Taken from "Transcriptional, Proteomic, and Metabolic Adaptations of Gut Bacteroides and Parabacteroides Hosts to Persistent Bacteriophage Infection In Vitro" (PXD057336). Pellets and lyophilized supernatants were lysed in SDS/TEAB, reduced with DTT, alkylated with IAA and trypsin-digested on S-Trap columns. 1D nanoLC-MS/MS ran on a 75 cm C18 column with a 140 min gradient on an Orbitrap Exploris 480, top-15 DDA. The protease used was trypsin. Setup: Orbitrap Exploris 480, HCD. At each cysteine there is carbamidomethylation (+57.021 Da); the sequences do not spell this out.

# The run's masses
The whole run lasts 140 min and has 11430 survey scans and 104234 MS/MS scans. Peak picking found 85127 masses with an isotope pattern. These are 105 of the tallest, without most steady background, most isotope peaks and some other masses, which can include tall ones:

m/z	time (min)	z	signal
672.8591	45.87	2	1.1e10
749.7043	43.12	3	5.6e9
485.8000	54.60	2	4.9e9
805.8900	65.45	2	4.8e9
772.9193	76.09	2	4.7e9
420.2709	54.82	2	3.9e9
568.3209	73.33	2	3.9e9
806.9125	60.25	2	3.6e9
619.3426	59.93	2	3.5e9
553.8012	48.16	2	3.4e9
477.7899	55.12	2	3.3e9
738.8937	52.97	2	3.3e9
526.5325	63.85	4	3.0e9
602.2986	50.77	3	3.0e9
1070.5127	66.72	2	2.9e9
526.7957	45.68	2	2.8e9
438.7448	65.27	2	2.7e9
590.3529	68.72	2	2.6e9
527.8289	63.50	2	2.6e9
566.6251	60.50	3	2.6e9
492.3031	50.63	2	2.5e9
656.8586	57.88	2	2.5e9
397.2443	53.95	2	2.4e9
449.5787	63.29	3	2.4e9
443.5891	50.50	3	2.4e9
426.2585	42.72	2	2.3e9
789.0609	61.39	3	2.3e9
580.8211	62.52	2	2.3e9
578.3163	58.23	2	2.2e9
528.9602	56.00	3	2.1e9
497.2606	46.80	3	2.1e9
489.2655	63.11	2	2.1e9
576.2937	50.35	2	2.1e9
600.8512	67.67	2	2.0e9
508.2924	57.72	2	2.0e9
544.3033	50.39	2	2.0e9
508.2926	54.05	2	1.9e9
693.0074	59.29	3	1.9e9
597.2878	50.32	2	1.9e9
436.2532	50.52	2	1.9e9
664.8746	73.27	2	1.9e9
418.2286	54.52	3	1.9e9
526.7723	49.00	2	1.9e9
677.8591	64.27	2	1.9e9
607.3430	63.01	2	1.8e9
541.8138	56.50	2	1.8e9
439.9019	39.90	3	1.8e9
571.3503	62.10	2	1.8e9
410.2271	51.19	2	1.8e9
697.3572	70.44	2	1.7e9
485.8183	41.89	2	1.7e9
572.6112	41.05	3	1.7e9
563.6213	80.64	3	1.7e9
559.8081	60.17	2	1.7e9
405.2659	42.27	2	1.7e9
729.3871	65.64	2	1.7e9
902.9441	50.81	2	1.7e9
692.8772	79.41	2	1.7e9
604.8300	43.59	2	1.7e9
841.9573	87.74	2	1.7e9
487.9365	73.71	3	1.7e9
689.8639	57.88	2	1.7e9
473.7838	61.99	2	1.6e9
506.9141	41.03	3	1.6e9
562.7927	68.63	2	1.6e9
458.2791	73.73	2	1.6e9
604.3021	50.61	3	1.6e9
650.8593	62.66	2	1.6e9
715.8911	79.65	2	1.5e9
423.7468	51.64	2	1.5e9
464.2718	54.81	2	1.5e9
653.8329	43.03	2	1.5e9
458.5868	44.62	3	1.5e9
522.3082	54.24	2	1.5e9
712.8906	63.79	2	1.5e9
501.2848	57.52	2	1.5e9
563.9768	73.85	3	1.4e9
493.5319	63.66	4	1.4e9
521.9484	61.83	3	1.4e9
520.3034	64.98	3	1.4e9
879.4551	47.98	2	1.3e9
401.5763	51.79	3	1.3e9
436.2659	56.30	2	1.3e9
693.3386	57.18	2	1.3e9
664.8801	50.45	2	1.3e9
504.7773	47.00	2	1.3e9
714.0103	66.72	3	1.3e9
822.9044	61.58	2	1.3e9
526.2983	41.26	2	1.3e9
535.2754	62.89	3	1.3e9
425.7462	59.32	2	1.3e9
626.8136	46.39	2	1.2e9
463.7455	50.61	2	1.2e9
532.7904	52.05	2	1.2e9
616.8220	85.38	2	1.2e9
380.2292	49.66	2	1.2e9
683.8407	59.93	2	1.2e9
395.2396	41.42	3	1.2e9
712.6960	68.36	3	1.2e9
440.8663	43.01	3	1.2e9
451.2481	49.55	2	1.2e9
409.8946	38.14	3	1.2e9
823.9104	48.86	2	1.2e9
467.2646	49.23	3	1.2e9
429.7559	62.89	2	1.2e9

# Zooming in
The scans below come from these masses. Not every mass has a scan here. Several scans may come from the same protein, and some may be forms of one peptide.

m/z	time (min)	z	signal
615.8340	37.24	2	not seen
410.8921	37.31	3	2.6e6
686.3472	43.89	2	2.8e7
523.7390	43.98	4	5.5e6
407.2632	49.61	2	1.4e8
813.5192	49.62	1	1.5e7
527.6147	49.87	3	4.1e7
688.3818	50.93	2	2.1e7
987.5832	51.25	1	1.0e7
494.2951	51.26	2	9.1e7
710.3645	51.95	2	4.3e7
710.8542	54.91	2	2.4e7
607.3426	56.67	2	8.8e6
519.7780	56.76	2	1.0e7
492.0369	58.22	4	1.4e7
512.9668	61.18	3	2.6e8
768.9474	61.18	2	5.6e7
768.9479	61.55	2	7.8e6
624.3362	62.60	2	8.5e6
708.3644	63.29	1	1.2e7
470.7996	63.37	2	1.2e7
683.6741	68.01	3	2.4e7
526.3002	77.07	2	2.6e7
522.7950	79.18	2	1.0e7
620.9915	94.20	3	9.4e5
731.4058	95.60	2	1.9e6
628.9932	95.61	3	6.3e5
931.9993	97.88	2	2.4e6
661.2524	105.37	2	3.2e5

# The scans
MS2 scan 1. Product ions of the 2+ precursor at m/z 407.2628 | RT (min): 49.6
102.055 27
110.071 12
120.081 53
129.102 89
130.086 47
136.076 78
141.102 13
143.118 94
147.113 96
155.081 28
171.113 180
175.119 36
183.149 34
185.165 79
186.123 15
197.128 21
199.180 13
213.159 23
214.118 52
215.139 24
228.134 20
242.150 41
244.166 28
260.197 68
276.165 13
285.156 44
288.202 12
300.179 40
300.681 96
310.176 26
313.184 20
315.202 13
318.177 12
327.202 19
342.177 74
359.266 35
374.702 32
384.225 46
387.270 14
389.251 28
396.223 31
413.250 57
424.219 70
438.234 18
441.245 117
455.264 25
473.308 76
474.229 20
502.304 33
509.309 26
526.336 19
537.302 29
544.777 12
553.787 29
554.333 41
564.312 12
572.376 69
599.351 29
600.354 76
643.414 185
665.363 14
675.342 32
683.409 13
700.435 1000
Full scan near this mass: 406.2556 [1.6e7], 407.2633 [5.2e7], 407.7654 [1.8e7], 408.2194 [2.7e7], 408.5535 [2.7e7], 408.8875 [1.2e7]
Best candidate: IGAVNVIK
Reliability: high, 98%
Source protein: Shikimate dehydrogenase (EAJ06_20355, A0A4Q5H7D0, Bacteroides intestinalis)
Fragment annotation: 129.102 y1-H2O, 130.086 y1-NH3, 143.118 a2, 147.113 y1, 171.113 b2, 185.165 VI-CO internal, 186.123 VN-CO internal, 213.159 VI internal, 214.118 VN internal, 228.134 GAV internal, 242.150 b3, 260.197 y2, 285.156 AVN internal, 313.184 VNV internal, 327.202 NVI internal, 342.177 GAVN internal, 359.266 y3, 384.225 AVNV internal, 438.234 b5-NH3, 455.264 b5, 473.308 y4, 526.336 a6, 537.302 b6-NH3, 554.333 b6, 572.376 y5, 643.414 y6, 683.409 y7-NH3, 700.435 y7

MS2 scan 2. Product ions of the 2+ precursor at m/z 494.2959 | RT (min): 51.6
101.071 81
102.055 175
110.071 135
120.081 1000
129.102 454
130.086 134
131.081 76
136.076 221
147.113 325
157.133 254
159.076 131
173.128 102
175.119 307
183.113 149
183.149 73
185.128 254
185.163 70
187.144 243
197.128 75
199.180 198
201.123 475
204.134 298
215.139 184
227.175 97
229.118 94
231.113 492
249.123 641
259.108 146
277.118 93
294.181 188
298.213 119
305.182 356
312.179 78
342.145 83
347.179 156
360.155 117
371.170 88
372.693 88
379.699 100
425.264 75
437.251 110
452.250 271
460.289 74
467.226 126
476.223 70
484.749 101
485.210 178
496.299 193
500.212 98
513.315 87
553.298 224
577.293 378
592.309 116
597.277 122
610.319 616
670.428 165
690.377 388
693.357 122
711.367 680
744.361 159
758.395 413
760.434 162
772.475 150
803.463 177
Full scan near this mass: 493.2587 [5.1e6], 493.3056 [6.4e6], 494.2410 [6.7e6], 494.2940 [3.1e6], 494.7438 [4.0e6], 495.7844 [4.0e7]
Best candidate: ALILGTGGASK
Reliability: high, 99%
Source protein: Shikimate dehydrogenase (EAJ06_20355, A0A4Q5H7D0, Bacteroides intestinalis)
Fragment annotation: 129.102 y1-H2O, 130.086 y1-NH3, 147.113 y1, 157.133 a2, 185.128 b2, 298.213 b3, 305.182 y3, 577.293 y7, 690.377 y8, 803.463 y9
Apparently also in the isolation window: EFTGTFTGK/2 at m/z 494.24, with 204.134 y2, 277.118 b2, 452.250 y4, 553.298 y5, 610.319 y6, 711.367 y7

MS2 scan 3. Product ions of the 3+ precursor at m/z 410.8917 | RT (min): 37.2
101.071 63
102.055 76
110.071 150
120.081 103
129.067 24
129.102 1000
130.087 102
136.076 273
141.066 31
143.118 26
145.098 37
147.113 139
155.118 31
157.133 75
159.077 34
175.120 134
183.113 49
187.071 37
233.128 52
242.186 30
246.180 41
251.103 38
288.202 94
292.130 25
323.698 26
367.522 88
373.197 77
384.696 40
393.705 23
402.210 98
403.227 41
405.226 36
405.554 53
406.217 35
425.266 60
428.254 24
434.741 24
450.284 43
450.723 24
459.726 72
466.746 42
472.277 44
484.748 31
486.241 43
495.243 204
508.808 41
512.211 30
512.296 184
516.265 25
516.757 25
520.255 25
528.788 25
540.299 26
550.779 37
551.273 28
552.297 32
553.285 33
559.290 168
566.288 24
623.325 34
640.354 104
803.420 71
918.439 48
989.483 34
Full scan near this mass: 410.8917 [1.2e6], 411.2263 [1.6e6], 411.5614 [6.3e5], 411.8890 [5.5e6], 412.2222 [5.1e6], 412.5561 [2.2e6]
Best candidate: LKADYQSHLR
Reliability: high, 99%
Source protein: HD/PDEase domain-containing protein (BILFYP9_00619, A0A6N2RFR9, Bacteroides intestinalis)
Fragment annotation: 101.071 immonium Q, 110.071 immonium H, 136.076 immonium Y, 159.077 AD-CO internal, 175.120 y1, 187.071 AD internal, 242.186 b2, 288.202 y2, 292.130 YQ internal, 373.197 y9 3+, 393.705 y6-NH3 2+, 402.210 y6 2+, 425.266 y3, 428.254 b4, 450.723 y7-H2O 2+, 459.726 y7 2+, 486.241 y8-H2O 2+, 495.243 y8 2+, 512.296 y4, 520.255 b9-NH3 2+, 550.779 y9-NH3 2+, 559.290 y9 2+, 623.325 y5-NH3, 640.354 y5, 803.420 y6, 918.439 y7, 989.483 y8

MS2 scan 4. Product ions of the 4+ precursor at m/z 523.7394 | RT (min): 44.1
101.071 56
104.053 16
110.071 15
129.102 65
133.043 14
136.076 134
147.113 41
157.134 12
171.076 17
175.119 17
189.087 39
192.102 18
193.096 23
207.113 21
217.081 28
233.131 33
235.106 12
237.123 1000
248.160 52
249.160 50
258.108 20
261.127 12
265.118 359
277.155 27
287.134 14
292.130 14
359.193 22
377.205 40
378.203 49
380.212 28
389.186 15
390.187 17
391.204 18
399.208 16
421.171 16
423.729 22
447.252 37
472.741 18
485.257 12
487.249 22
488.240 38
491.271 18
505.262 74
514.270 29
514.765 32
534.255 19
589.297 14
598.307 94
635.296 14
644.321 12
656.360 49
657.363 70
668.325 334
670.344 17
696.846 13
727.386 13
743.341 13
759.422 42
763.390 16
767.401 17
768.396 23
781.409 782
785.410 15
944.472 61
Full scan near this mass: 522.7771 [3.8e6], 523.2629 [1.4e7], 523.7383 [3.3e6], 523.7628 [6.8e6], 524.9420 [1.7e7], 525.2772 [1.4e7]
Best candidate: SEYAACNTPEELADHTKR
Reliability: fairly high, 90%
Source protein: DUF5053 domain-containing protein (DWX27_22930, A0AAQ0LJ06, Bacteroides intestinalis)
Fragment annotation: 110.071 immonium H, 133.043 immonium C(cam), 136.076 immonium Y, 175.119 y1, 189.087 a2, 217.081 b2, 399.208 y10 3+, 485.257 y8 2+, 589.297 y10-H2O 2+, 598.307 y10 2+, 656.360 y5, 696.846 y12-H2O 2+, 727.386 y6
Apparently also in the isolation window: TYLYQETK/2 at m/z 523.26, with 147.113 y1, 248.160 y2, 265.118 b2, 377.205 y3, 378.203 b3, 505.262 y4, 668.325 y5, 781.409 y6, 944.472 y7

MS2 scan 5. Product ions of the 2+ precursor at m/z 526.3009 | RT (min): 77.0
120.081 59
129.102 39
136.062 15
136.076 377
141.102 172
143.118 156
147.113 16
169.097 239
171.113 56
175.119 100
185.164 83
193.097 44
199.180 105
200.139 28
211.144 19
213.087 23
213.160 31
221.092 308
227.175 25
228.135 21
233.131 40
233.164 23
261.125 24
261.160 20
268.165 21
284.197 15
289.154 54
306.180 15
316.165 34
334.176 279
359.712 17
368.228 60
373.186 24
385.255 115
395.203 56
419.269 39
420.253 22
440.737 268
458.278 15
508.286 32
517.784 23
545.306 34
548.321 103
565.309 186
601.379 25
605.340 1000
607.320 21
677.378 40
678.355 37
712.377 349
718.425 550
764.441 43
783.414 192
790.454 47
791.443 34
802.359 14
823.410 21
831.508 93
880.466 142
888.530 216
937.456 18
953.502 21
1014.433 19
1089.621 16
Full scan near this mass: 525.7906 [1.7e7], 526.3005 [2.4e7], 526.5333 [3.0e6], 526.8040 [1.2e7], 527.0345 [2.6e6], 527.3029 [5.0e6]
Best candidate: YGLIGYPLR
Reliability: high, 99%
Source protein: Shikimate dehydrogenase (EAJ06_20355, A0A4Q5H7D0, Bacteroides intestinalis)
Fragment annotation: 136.076 immonium Y, 175.119 y1, 193.097 a2, 199.180 LI-CO internal, 211.144 PL internal, 221.092 b2, 227.175 LI internal, 261.125 YP internal, 284.197 GLI internal, 306.180 a3, 316.165 b3-H2O, 334.176 b3, 359.712 y6 2+, 368.228 y3-NH3, 385.255 y3, 517.784 prec-NH3 2+, 548.321 y4, 605.340 y5, 718.425 y6, 831.508 y7, 888.530 y8
Apparently also in the isolation window: GLPAFGIYGR/2 at m/z 525.79, with 171.113 b2, 268.165 b3, 395.203 y3, 508.286 y4, 565.309 y5, 712.377 y6, 783.414 y7, 880.466 y8

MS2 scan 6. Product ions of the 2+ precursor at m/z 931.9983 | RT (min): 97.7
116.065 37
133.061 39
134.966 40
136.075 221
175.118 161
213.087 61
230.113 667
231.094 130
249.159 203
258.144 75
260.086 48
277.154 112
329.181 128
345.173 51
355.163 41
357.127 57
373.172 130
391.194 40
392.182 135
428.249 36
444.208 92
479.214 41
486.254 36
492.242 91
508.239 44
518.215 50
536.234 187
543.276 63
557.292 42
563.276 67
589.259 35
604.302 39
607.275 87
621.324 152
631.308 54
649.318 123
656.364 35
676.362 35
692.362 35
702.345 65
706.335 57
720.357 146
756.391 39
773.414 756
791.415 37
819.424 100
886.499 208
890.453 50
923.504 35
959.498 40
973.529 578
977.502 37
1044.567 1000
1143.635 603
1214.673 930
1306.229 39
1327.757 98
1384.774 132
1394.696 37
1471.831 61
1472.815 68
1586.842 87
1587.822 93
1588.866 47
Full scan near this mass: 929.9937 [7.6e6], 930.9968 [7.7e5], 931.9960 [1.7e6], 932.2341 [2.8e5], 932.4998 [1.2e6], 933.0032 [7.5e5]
Best candidate: YLDSGIAVASLPLATTDR
Reliability: high, 99%
Source protein: Single-stranded DNA-binding protein (ssb, A0A415A0G3, Bacteroides intestinalis)
Fragment annotation: 136.075 immonium Y, 175.118 y1, 249.159 a2, 258.144 SGI internal, 260.086 DSG internal, 277.154 b2, 329.181 SGIA internal, 373.172 LDSG internal, 391.194 y3, 392.182 b3, 479.214 b4, 492.242 y4, 508.239 a5, 536.234 b5, 563.276 y5, 621.324 a6, 631.308 b6-H2O, 649.318 b6, 676.362 y6, 692.362 a7, 702.345 b7-H2O, 720.357 b7, 756.391 y7-NH3, 773.414 y7, 819.424 b8, 886.499 y8, 890.453 b9, 973.529 y9, 977.502 b10, 1044.567 y10, 1143.635 y11, 1214.673 y12, 1327.757 y13, 1384.774 y14, 1586.842 y16

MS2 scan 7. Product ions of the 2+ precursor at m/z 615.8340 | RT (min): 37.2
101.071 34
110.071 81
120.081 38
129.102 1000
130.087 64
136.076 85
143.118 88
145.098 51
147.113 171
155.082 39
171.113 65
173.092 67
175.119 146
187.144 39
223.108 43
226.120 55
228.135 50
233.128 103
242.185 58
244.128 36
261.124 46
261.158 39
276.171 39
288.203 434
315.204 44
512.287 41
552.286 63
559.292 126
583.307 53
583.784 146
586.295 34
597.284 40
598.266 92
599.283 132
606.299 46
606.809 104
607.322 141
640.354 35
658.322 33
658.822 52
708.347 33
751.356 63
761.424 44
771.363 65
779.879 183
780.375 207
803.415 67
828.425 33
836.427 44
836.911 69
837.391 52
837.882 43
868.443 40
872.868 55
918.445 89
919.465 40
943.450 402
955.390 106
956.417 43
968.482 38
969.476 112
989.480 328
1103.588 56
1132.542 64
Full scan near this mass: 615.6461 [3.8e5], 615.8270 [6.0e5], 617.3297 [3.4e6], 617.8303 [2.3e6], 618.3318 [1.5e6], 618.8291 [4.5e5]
Same neutral mass as scan 3, at another charge and at about the same time. The peaks in common include scan 3's y1, y2, y4, y5, y6, y7, y8 and y9 2+.
Best candidate: LKADYQSHLR
Reliability: high, 99%
Source protein: HD/PDEase domain-containing protein (BILFYP9_00619, A0A6N2RFR9, Bacteroides intestinalis)
Fragment annotation: 101.071 immonium Q, 110.071 immonium H, 136.076 immonium Y, 175.119 y1, 242.185 b2, 288.203 y2, 512.287 y4, 559.292 y9 2+, 607.322 prec-NH3 2+, 640.354 y5, 803.415 y6, 918.445 y7, 943.450 b8, 989.480 y8

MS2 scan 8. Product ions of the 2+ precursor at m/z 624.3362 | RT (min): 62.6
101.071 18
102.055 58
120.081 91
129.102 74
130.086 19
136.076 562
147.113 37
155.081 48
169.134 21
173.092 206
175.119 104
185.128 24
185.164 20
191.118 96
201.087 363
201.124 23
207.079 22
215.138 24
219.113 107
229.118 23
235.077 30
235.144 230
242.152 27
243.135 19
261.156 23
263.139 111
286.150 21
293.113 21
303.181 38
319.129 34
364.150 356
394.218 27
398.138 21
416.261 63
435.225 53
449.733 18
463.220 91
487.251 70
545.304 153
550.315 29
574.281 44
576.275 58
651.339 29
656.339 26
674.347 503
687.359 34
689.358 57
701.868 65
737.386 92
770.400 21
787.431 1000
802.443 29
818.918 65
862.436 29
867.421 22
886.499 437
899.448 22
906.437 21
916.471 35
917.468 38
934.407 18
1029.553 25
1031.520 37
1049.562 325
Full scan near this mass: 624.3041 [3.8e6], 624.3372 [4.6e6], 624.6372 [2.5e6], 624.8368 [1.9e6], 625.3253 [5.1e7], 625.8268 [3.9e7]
Best candidate: AFLQTLSPENK
Reliability: fairly high, 90%
Source protein: DUF5053 domain-containing protein (DWX27_22930, A0AAQ0LJ06, Bacteroides intestinalis)
Fragment annotation: 101.071 immonium Q, 102.055 immonium E, 120.081 immonium F, 129.102 y1-H2O, 130.086 y1-NH3, 147.113 y1, 191.118 a2, 219.113 b2, 261.156 y2, 449.733 y8-H2O 2+, 487.251 y4, 574.281 y5, 687.359 y6, 770.400 y7-H2O, 899.448 y8-NH3, 916.471 y8, 917.468 y8 isotope, 1029.553 y9
Apparently also in the isolation window: AEYVIEEIQR/2 at m/z 625.32, with 175.119 y1, 201.087 b2, 364.150 b3, 416.261 y3, 463.220 b4, 545.304 y4, 674.347 y5, 787.431 y6, 886.499 y7, 1049.562 y8

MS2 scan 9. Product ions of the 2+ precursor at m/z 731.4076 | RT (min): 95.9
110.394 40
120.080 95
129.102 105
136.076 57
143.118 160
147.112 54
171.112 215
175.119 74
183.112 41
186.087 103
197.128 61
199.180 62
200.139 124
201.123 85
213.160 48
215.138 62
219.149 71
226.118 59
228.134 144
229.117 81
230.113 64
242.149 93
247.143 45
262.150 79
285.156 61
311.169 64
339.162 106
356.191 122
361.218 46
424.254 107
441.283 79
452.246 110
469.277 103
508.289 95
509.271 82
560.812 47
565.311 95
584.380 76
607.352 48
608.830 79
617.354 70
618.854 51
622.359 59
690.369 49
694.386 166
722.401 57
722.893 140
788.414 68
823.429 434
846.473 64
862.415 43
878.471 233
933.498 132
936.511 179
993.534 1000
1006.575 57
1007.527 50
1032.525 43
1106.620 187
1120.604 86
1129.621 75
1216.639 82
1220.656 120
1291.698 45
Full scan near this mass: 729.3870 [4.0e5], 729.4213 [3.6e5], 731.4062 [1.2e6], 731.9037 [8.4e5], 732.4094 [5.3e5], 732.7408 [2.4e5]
Best candidate: GLANLGIESVFVSR
Reliability: high, 99%
Source protein: Shikimate dehydrogenase (EAJ06_20355, A0A4Q5H7D0, Bacteroides intestinalis)
Fragment annotation: 120.080 immonium F, 143.118 a2, 171.112 b2, 175.119 y1, 186.087 AN internal, 200.139 NL-CO internal, 219.149 VF-CO internal, 228.134 NL internal, 242.149 b3, 247.143 VF internal, 262.150 y2, 285.156 NLG internal, 339.162 b4-NH3, 356.191 b4, 361.218 y3, 441.283 a5, 452.246 b5-NH3, 469.277 b5, 508.289 y4, 509.271 b6-NH3, 607.352 y5, 622.359 b7-NH3, 694.386 y6, 722.401 prec-H2O 2+, 722.893 prec-NH3 2+, 823.429 y7, 936.511 y8, 993.534 y9, 1106.620 y10, 1220.656 y11, 1291.698 y12

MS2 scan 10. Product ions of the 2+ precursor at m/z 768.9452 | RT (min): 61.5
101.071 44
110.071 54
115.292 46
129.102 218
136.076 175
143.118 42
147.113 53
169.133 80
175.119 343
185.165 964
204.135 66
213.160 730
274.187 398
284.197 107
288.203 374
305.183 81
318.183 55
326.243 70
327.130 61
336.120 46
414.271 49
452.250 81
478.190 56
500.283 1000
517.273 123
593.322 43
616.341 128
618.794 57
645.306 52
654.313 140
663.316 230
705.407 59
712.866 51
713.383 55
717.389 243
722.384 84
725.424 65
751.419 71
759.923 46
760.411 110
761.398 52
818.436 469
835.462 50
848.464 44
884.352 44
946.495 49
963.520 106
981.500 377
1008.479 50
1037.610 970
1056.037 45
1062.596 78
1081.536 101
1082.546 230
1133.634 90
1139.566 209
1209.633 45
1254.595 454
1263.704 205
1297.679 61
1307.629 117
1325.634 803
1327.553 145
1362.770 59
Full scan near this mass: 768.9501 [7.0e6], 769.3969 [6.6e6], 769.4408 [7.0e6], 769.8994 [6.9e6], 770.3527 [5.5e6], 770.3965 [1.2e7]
Best candidate: VILIGNVGRDPEVR
Reliability: fairly high, 90%
Source protein: Single-stranded DNA-binding protein (ssb, A0A415A0G3, Bacteroides intestinalis)
Fragment annotation: 175.119 y1, 185.165 a2, 213.160 b2, 274.187 y2, 284.197 LIG internal, 326.243 b3, 500.283 y4, 1037.610 b10, 1081.536 y10-NH3, 1263.704 b12, 1362.770 b13

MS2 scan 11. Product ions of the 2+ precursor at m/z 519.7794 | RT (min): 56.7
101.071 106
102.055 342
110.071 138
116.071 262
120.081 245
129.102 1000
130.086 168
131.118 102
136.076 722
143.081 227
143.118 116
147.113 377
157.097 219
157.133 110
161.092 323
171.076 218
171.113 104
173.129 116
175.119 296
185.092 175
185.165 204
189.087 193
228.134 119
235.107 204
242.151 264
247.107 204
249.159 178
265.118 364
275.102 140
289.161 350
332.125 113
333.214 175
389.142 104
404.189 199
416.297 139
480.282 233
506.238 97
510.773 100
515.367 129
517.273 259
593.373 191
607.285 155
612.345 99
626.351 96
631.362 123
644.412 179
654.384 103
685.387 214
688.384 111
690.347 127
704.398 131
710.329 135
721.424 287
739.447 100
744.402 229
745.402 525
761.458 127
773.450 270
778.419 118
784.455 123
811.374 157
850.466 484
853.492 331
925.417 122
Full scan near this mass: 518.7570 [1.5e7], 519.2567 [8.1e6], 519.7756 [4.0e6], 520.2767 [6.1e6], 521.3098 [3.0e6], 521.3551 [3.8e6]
Best candidate: STEQLFSVK
Reliability: high, 99%
Source protein: HD/PDEase domain-containing protein (BILFYP9_00619, A0A6N2RFR9, Bacteroides intestinalis)
Fragment annotation: 101.071 immonium Q, 102.055 immonium E, 120.081 immonium F, 129.102 y1-H2O, 130.086 y1-NH3, 147.113 y1, 161.092 a2, 171.076 b2-H2O, 189.087 b2, 333.214 y3, 480.282 y4, 510.773 prec-H2O 2+, 704.398 y6-NH3, 721.424 y6, 850.466 y7
Apparently also in the isolation window: KGLVTEGVEEVIKR/3 at m/z 519.64, with 175.119 y1, 416.297 y3, 515.367 y4, 644.412 y5, 685.387 b7, 773.450 y6, 784.455 b8

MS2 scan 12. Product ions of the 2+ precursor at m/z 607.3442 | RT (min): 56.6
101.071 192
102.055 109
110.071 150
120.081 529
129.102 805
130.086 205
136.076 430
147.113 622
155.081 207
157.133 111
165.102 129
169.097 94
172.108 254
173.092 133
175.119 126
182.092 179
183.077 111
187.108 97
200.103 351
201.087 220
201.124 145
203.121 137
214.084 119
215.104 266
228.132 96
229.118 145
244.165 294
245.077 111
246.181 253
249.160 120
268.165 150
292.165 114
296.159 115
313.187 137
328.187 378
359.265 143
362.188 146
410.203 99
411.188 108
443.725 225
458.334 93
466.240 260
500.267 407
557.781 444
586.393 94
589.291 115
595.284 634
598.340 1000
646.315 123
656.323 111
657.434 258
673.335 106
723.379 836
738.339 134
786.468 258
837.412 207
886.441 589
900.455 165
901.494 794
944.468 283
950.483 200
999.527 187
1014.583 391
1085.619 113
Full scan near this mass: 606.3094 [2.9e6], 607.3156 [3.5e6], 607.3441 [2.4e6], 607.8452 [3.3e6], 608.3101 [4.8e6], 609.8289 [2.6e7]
Best candidate: QAIDEAQVIVK
Reliability: high, 99%
Source protein: DUF5053 domain-containing protein (DWX27_22930, A0AAQ0LJ06, Bacteroides intestinalis)
Fragment annotation: 101.071 a1, 102.055 immonium E, 129.102 y1-H2O, 130.086 y1-NH3, 147.113 y1, 172.108 a2, 182.092 b2-H2O, 183.077 b2-NH3, 200.103 b2, 246.181 y2, 296.159 b3-NH3, 313.187 b3, 359.265 y3, 410.203 b4-H2O, 411.188 b4-NH3, 458.334 y4, 586.393 y5, 598.340 prec-H2O 2+, 657.434 y6, 738.339 b7-H2O, 786.468 y7, 837.412 b8-H2O, 901.494 y8, 1014.583 y9, 1085.619 y10

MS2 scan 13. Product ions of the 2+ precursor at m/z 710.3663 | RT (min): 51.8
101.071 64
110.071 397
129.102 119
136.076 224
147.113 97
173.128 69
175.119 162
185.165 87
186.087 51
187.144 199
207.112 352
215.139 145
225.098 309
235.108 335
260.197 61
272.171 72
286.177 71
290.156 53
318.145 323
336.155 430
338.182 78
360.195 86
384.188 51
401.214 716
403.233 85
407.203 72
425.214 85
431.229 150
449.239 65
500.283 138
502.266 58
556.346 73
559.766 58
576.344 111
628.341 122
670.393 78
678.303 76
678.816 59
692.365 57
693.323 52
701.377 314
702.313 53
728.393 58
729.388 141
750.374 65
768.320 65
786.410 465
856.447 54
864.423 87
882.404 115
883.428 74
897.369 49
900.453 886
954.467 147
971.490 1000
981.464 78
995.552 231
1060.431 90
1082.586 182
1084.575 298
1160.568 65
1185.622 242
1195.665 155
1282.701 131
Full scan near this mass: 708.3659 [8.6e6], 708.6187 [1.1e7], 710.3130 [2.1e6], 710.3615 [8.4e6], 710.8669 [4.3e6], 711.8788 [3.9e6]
Best candidate: AYTLANGTQVPER
Reliability: high, 99%
Source protein: Single-stranded DNA-binding protein (ssb, A0A415A0G3, Bacteroides intestinalis)
Fragment annotation: 101.071 immonium Q, 136.076 immonium Y, 175.119 y1, 186.087 AN internal, 187.144 TL-CO internal, 207.112 a2, 215.139 TL internal, 235.108 b2, 286.177 TLA internal, 318.145 b3-H2O, 336.155 b3, 384.188 y3-NH3, 401.214 y3, 431.229 b4-H2O, 449.239 b4, 500.283 y4, 502.266 b5-H2O, 628.341 y5, 729.388 y6, 786.410 y7, 883.428 y8-NH3, 900.453 y8, 954.467 y9-NH3, 971.490 y9, 1084.575 y10, 1185.622 y11

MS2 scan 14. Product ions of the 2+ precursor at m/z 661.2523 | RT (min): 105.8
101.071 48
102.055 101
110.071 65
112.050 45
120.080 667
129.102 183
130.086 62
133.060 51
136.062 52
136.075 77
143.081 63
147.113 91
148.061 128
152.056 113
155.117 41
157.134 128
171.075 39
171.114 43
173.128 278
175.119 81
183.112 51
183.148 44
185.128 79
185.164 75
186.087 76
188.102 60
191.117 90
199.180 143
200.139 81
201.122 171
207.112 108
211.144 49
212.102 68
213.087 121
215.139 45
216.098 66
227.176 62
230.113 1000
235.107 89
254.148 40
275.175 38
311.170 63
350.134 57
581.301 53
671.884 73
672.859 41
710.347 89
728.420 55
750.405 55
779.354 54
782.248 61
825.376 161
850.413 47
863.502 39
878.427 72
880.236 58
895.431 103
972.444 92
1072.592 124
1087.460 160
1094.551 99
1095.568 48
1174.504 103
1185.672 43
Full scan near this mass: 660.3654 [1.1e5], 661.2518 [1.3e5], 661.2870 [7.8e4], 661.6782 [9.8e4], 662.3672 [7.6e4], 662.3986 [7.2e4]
Best candidate: no reliable match

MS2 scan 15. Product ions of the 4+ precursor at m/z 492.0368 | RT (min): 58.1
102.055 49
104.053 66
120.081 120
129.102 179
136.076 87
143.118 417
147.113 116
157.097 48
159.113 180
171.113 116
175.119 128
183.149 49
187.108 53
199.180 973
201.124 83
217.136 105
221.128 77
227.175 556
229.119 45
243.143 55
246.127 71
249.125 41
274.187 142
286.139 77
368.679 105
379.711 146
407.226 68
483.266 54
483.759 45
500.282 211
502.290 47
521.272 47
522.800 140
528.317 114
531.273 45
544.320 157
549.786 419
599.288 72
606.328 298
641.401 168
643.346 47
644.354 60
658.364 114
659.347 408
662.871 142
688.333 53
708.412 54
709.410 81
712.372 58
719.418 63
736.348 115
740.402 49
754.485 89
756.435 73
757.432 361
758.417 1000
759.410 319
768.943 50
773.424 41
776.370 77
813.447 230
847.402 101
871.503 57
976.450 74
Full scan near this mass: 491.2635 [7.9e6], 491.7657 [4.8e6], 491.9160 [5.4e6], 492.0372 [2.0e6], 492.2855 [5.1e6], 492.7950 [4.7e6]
Relative to scan 10, this peptide measures about 428.24 Da heavier. The peaks in common include scan 10's y1, y2 and y4. Shifted by that mass: that scan's b2 to 641.401 (b6 here), b3 to 754.485 (b7 here).
Best candidate: SVNKVILIGNVGRDPEVR
Reliability: high, 99%
Source protein: Single-stranded DNA-binding protein (ssb, A0A415A0G3, Bacteroides intestinalis)
Fragment annotation: 102.055 immonium E, 159.113 a2, 175.119 y1, 187.108 b2, 274.187 y2, 500.282 y4, 521.272 y9 2+, 528.317 b5, 549.786 y10 2+, 606.328 y11 2+, 641.401 b6, 662.871 y12 2+, 719.418 y13 2+, 754.485 b7, 768.943 y14 2+

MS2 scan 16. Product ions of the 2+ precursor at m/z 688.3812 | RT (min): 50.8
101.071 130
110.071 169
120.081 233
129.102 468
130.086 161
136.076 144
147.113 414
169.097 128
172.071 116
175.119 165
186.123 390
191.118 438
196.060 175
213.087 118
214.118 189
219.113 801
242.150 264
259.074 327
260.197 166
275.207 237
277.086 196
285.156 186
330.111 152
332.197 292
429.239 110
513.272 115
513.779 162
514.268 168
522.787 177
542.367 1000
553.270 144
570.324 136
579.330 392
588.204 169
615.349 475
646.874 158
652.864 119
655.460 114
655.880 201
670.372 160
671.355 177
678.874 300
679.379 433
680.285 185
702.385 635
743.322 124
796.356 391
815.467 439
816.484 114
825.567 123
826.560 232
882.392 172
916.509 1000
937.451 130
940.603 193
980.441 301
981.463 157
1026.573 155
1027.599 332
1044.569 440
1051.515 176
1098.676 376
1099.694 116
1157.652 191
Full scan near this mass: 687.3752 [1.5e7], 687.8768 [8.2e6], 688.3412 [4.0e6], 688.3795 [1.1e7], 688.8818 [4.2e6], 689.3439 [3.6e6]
Compared with scan 8, the neutral mass is about 128.09 Da heavier. Recurring here: scan 8's b2 and y1. Moved by the same mass: scan 8's y4 to 615.349 (y5 here), y5 to 702.385 (y6 here), y6 to 815.467 (y7 here), y8 to 1044.569 (y9 here), y9 to 1157.652 (y10 here).
Best candidate: AFLQTLSPENKK
Reliability: high, 99%
Source protein: DUF5053 domain-containing protein (DWX27_22930, A0AAQ0LJ06, Bacteroides intestinalis)
Fragment annotation: 101.071 immonium Q, 120.081 immonium F, 129.102 y1-H2O, 130.086 y1-NH3, 147.113 y1, 191.118 a2, 219.113 b2, 242.150 LQ internal, 275.207 y2, 332.197 b3, 513.779 y9-H2O 2+, 522.787 y9 2+, 570.324 y10-H2O 2+, 579.330 y10 2+, 615.349 y5, 652.864 y11 2+, 679.379 prec-H2O 2+, 702.385 y6, 815.467 y7, 916.509 y8, 1044.569 y9, 1157.652 y10

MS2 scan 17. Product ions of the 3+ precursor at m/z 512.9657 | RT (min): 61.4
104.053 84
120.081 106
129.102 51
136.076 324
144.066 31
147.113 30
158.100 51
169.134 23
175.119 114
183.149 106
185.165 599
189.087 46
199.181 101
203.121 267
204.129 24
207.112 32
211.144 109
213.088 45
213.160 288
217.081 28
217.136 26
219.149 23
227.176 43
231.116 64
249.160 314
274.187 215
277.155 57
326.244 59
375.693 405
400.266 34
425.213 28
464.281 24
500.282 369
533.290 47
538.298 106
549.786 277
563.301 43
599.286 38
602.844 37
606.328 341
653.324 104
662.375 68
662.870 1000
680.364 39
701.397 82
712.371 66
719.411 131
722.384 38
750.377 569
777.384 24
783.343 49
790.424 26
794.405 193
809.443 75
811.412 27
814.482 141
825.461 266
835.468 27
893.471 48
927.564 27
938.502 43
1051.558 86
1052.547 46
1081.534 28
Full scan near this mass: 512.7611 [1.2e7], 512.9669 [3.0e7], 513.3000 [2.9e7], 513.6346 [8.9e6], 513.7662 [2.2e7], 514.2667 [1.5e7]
The same neutral mass as scan 10, at another charge and at about the same time. The peaks in common include scan 10's b2, b3, y1, y2 and y4.
Best candidate: VILIGNVGRDPEVR
Reliability: high, 99%
Source protein: Single-stranded DNA-binding protein (ssb, A0A415A0G3, Bacteroides intestinalis)
Fragment annotation: 175.119 y1, 185.165 a2, 199.181 IL-CO internal, 213.088 DP internal, 213.160 b2, 227.176 IL internal, 274.187 y2, 326.244 b3, 500.282 y4, 549.786 y10 2+, 606.328 y11 2+, 662.870 y12 2+, 719.411 y13 2+, 811.412 y7-NH3, 1081.534 y10-NH3
Apparently also in the isolation window: MVNFSLEGK/2 at m/z 512.76, with 147.113 y1, 231.116 b2, 533.290 y5, 680.364 y6, 794.405 y7, 893.471 y8

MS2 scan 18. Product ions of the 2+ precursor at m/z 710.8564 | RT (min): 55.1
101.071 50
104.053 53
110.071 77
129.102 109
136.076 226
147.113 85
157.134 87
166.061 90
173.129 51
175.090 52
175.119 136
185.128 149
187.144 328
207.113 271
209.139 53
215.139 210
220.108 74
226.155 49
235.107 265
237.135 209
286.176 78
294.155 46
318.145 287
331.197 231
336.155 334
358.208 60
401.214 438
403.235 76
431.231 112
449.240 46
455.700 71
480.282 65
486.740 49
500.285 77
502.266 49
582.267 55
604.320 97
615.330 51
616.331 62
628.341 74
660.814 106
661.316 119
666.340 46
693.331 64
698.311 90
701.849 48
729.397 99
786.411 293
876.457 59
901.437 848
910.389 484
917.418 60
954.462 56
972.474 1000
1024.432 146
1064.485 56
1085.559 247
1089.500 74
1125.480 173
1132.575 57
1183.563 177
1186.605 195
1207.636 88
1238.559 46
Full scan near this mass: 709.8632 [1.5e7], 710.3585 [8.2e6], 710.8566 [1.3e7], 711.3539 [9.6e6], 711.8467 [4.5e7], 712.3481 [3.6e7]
Relative to scan 13, the neutral mass is about 0.98 Da heavier. Shared peaks include scan 13's b2, b3, b4, y1, y3, y4, y5 and y7. Moved by the same mass: that scan's y8 to 901.437, y9 to 972.474, y10 to 1085.559, y11 to 1186.605.
Best candidate: AYTLAN[Deamidated]GTQVPER
Reliability: high, 99%
Source protein: Single-stranded DNA-binding protein (ssb, A0A415A0G3, Bacteroides intestinalis)
Fragment annotation: 101.071 immonium Q, 136.076 immonium Y, 157.134 LA-CO internal, 175.119 y1, 185.128 LA internal, 187.144 TL-CO internal, 207.113 a2, 215.139 TL internal, 235.107 b2, 286.176 TLA internal, 318.145 b3-H2O, 336.155 b3, 401.214 y3, 431.231 b4-H2O, 449.240 b4, 486.740 y9 2+, 500.285 y4, 502.266 b5-H2O, 628.341 y5, 701.849 prec-H2O 2+, 786.411 y7, 901.437 y8, 954.462 y9-H2O, 972.474 y9, 1085.559 y10, 1186.605 y11

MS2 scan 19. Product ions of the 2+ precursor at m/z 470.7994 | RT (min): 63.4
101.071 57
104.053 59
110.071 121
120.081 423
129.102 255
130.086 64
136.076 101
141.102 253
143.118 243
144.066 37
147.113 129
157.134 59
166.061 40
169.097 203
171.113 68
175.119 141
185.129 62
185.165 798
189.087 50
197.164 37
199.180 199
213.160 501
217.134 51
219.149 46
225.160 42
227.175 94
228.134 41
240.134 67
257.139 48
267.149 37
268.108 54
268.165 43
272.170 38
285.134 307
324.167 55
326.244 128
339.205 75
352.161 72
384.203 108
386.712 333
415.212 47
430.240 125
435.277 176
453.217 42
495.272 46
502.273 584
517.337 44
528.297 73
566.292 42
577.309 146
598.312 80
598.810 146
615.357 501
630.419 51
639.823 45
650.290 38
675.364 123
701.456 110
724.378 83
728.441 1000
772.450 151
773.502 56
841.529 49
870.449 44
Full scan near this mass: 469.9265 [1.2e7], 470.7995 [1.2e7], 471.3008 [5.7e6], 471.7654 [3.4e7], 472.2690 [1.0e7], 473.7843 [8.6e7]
Compared with scan 17, the neutral mass is about 596.29 Da lighter. The peaks in common include scan 17's b2, b3 and y1.
Best candidate: VILIGNVGR
Reliability: high, 99%
Source protein: Single-stranded DNA-binding protein (ssb, A0A415A0G3, Bacteroides intestinalis)
Fragment annotation: 175.119 y1, 185.165 a2, 213.160 b2, 326.244 b3, 502.273 y5, 615.357 y6, 728.441 y7, 841.529 y8
Apparently also in the isolation window: GLPFLHMK/2 at m/z 471.77, with 147.113 y1, 171.113 b2, 268.165 b3, 415.212 y3, 528.297 y4, 675.364 y5

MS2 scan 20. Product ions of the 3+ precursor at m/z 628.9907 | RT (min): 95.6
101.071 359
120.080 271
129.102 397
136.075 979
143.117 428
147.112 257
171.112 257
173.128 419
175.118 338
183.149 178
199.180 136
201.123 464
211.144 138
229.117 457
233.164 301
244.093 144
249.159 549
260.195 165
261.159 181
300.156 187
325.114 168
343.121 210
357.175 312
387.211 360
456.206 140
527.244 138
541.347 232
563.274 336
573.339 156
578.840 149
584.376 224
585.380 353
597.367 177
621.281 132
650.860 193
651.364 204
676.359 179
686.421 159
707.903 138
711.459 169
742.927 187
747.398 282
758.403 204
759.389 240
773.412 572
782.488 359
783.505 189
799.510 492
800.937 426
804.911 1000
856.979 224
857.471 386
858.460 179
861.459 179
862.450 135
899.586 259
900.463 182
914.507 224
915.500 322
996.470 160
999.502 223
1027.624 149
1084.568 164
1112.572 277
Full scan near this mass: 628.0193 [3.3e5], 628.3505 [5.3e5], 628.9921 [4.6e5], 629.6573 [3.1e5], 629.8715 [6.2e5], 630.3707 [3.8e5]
Best candidate: YLDSGIAVASLPLATTDR + a sodium ion in place of a proton (+21.982 Da) (site open)
Reliability: low, 40%
Source protein: Single-stranded DNA-binding protein (ssb, A0A415A0G3, Bacteroides intestinalis), if the peptide is right
Fragment annotation: 136.075 immonium Y, 175.118 y1, 249.159 a2, 387.211 y7 2+, 563.274 y5, 676.359 y6, 773.412 y7, 804.911 y16 2+, 861.459 y17 2+

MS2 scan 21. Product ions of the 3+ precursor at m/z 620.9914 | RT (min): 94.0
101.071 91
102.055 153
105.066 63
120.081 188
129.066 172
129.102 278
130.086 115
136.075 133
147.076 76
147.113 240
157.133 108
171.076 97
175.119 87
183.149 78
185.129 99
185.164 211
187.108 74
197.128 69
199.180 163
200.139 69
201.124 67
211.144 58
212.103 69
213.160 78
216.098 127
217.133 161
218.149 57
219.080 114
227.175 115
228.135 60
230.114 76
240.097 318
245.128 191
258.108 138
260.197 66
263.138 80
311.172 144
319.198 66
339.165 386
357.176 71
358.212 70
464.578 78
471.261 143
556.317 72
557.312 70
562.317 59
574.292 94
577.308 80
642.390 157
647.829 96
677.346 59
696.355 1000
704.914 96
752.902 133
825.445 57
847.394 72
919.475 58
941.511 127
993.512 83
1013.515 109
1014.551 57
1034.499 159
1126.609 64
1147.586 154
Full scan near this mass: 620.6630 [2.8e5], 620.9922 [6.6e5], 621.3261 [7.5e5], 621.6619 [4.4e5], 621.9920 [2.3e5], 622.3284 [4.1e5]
Best candidate: EQVIPFLDELDKDTAK
Reliability: high, 99%
Source protein: Shikimate dehydrogenase (EAJ06_20355, A0A4Q5H7D0, Bacteroides intestinalis)
Fragment annotation: 101.071 immonium Q, 102.055 a1, 120.081 immonium F, 129.102 y1-H2O, 130.086 y1-NH3, 147.113 y1, 183.149 IP-CO internal, 185.164 VI-CO internal, 200.139 y2-H2O, 201.124 y2-NH3, 211.144 IP internal, 213.160 VI internal, 217.133 PF-CO internal, 218.149 y2, 228.135 QV internal, 230.114 a2, 240.097 b2-H2O, 245.128 PF internal, 258.108 b2, 319.198 y3, 339.165 b3-H2O, 357.176 b3, 358.212 IPF internal, 562.317 y5, 574.292 y10 2+, 647.829 y11 2+, 677.346 y6, 696.355 y12 2+, 752.902 y13 2+, 919.475 y8, 1034.499 y9, 1147.586 y10

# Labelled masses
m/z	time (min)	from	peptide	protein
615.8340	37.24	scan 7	LKADYQSHLR	HD/PDEase domain-containing protein (A0A6N2RFR9)
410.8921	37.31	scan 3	LKADYQSHLR	HD/PDEase domain-containing protein (A0A6N2RFR9)
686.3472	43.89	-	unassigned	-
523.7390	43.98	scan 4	SEYAACNTPEELADHTKR	DUF5053 domain-containing protein (A0AAQ0LJ06)
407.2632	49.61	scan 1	IGAVNVIK	Shikimate dehydrogenase (A0A4Q5H7D0)
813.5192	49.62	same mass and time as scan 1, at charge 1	IGAVNVIK	Shikimate dehydrogenase (A0A4Q5H7D0)
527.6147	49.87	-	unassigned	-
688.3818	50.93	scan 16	AFLQTLSPENKK	DUF5053 domain-containing protein (A0AAQ0LJ06)
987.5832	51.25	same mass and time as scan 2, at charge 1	ALILGTGGASK	Shikimate dehydrogenase (A0A4Q5H7D0)
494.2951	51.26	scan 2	ALILGTGGASK	Shikimate dehydrogenase (A0A4Q5H7D0)
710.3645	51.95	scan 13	AYTLANGTQVPER	ssb
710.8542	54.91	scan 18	AYTLAN[Deamidated]GTQVPER	ssb
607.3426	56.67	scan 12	QAIDEAQVIVK	DUF5053 domain-containing protein (A0AAQ0LJ06)
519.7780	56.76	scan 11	STEQLFSVK	HD/PDEase domain-containing protein (A0A6N2RFR9)
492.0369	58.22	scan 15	SVNKVILIGNVGRDPEVR	ssb
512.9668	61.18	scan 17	VILIGNVGRDPEVR	ssb
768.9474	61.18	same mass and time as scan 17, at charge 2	VILIGNVGRDPEVR	ssb
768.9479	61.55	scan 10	VILIGNVGRDPEVR	ssb
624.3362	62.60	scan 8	AFLQTLSPENK	DUF5053 domain-containing protein (A0AAQ0LJ06)
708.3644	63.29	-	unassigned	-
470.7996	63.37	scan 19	VILIGNVGR	ssb
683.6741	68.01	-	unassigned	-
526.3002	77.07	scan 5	YGLIGYPLR	Shikimate dehydrogenase (A0A4Q5H7D0)
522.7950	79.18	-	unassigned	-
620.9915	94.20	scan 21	EQVIPFLDELDKDTAK	Shikimate dehydrogenase (A0A4Q5H7D0)
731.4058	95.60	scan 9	GLANLGIESVFVSR	Shikimate dehydrogenase (A0A4Q5H7D0)
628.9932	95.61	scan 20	YLDSGIAVASLPLATTDR plus a sodium ion in place of a proton (+21.982 Da), site not determined (only a guess)	ssb, if the peptide is right
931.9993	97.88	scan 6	YLDSGIAVASLPLATTDR	ssb
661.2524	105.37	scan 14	unassigned	-

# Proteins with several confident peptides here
- Scans 1, 2, 5, 9 and 21: 5 peptides of Shikimate dehydrogenase (EAJ06_20355, A0A4Q5H7D0, Bacteroides intestinalis). These scans cover residues 4-12, 65-88, 124-134 and 139-152 of its 248 residues.
- Scans 3, 7 and 11: 2 peptides of HD/PDEase domain-containing protein (BILFYP9_00619, A0A6N2RFR9, Bacteroides intestinalis). These scans cover residues 98-107 and 160-168 of its 686 residues.
- Scans 4, 8, 12 and 16: 4 peptides of DUF5053 domain-containing protein (DWX27_22930, A0AAQ0LJ06, Bacteroides intestinalis). These scans cover residues 12-29, 32-43 and 55-65 of its 142 residues.
- Scans 6, 10, 13, 15, 17, 18 and 19: 5 peptides of Single-stranded DNA-binding protein (ssb, A0A415A0G3, Bacteroides intestinalis). These scans cover residues 2-50 of its 152 residues. Scan 20 may belong here too.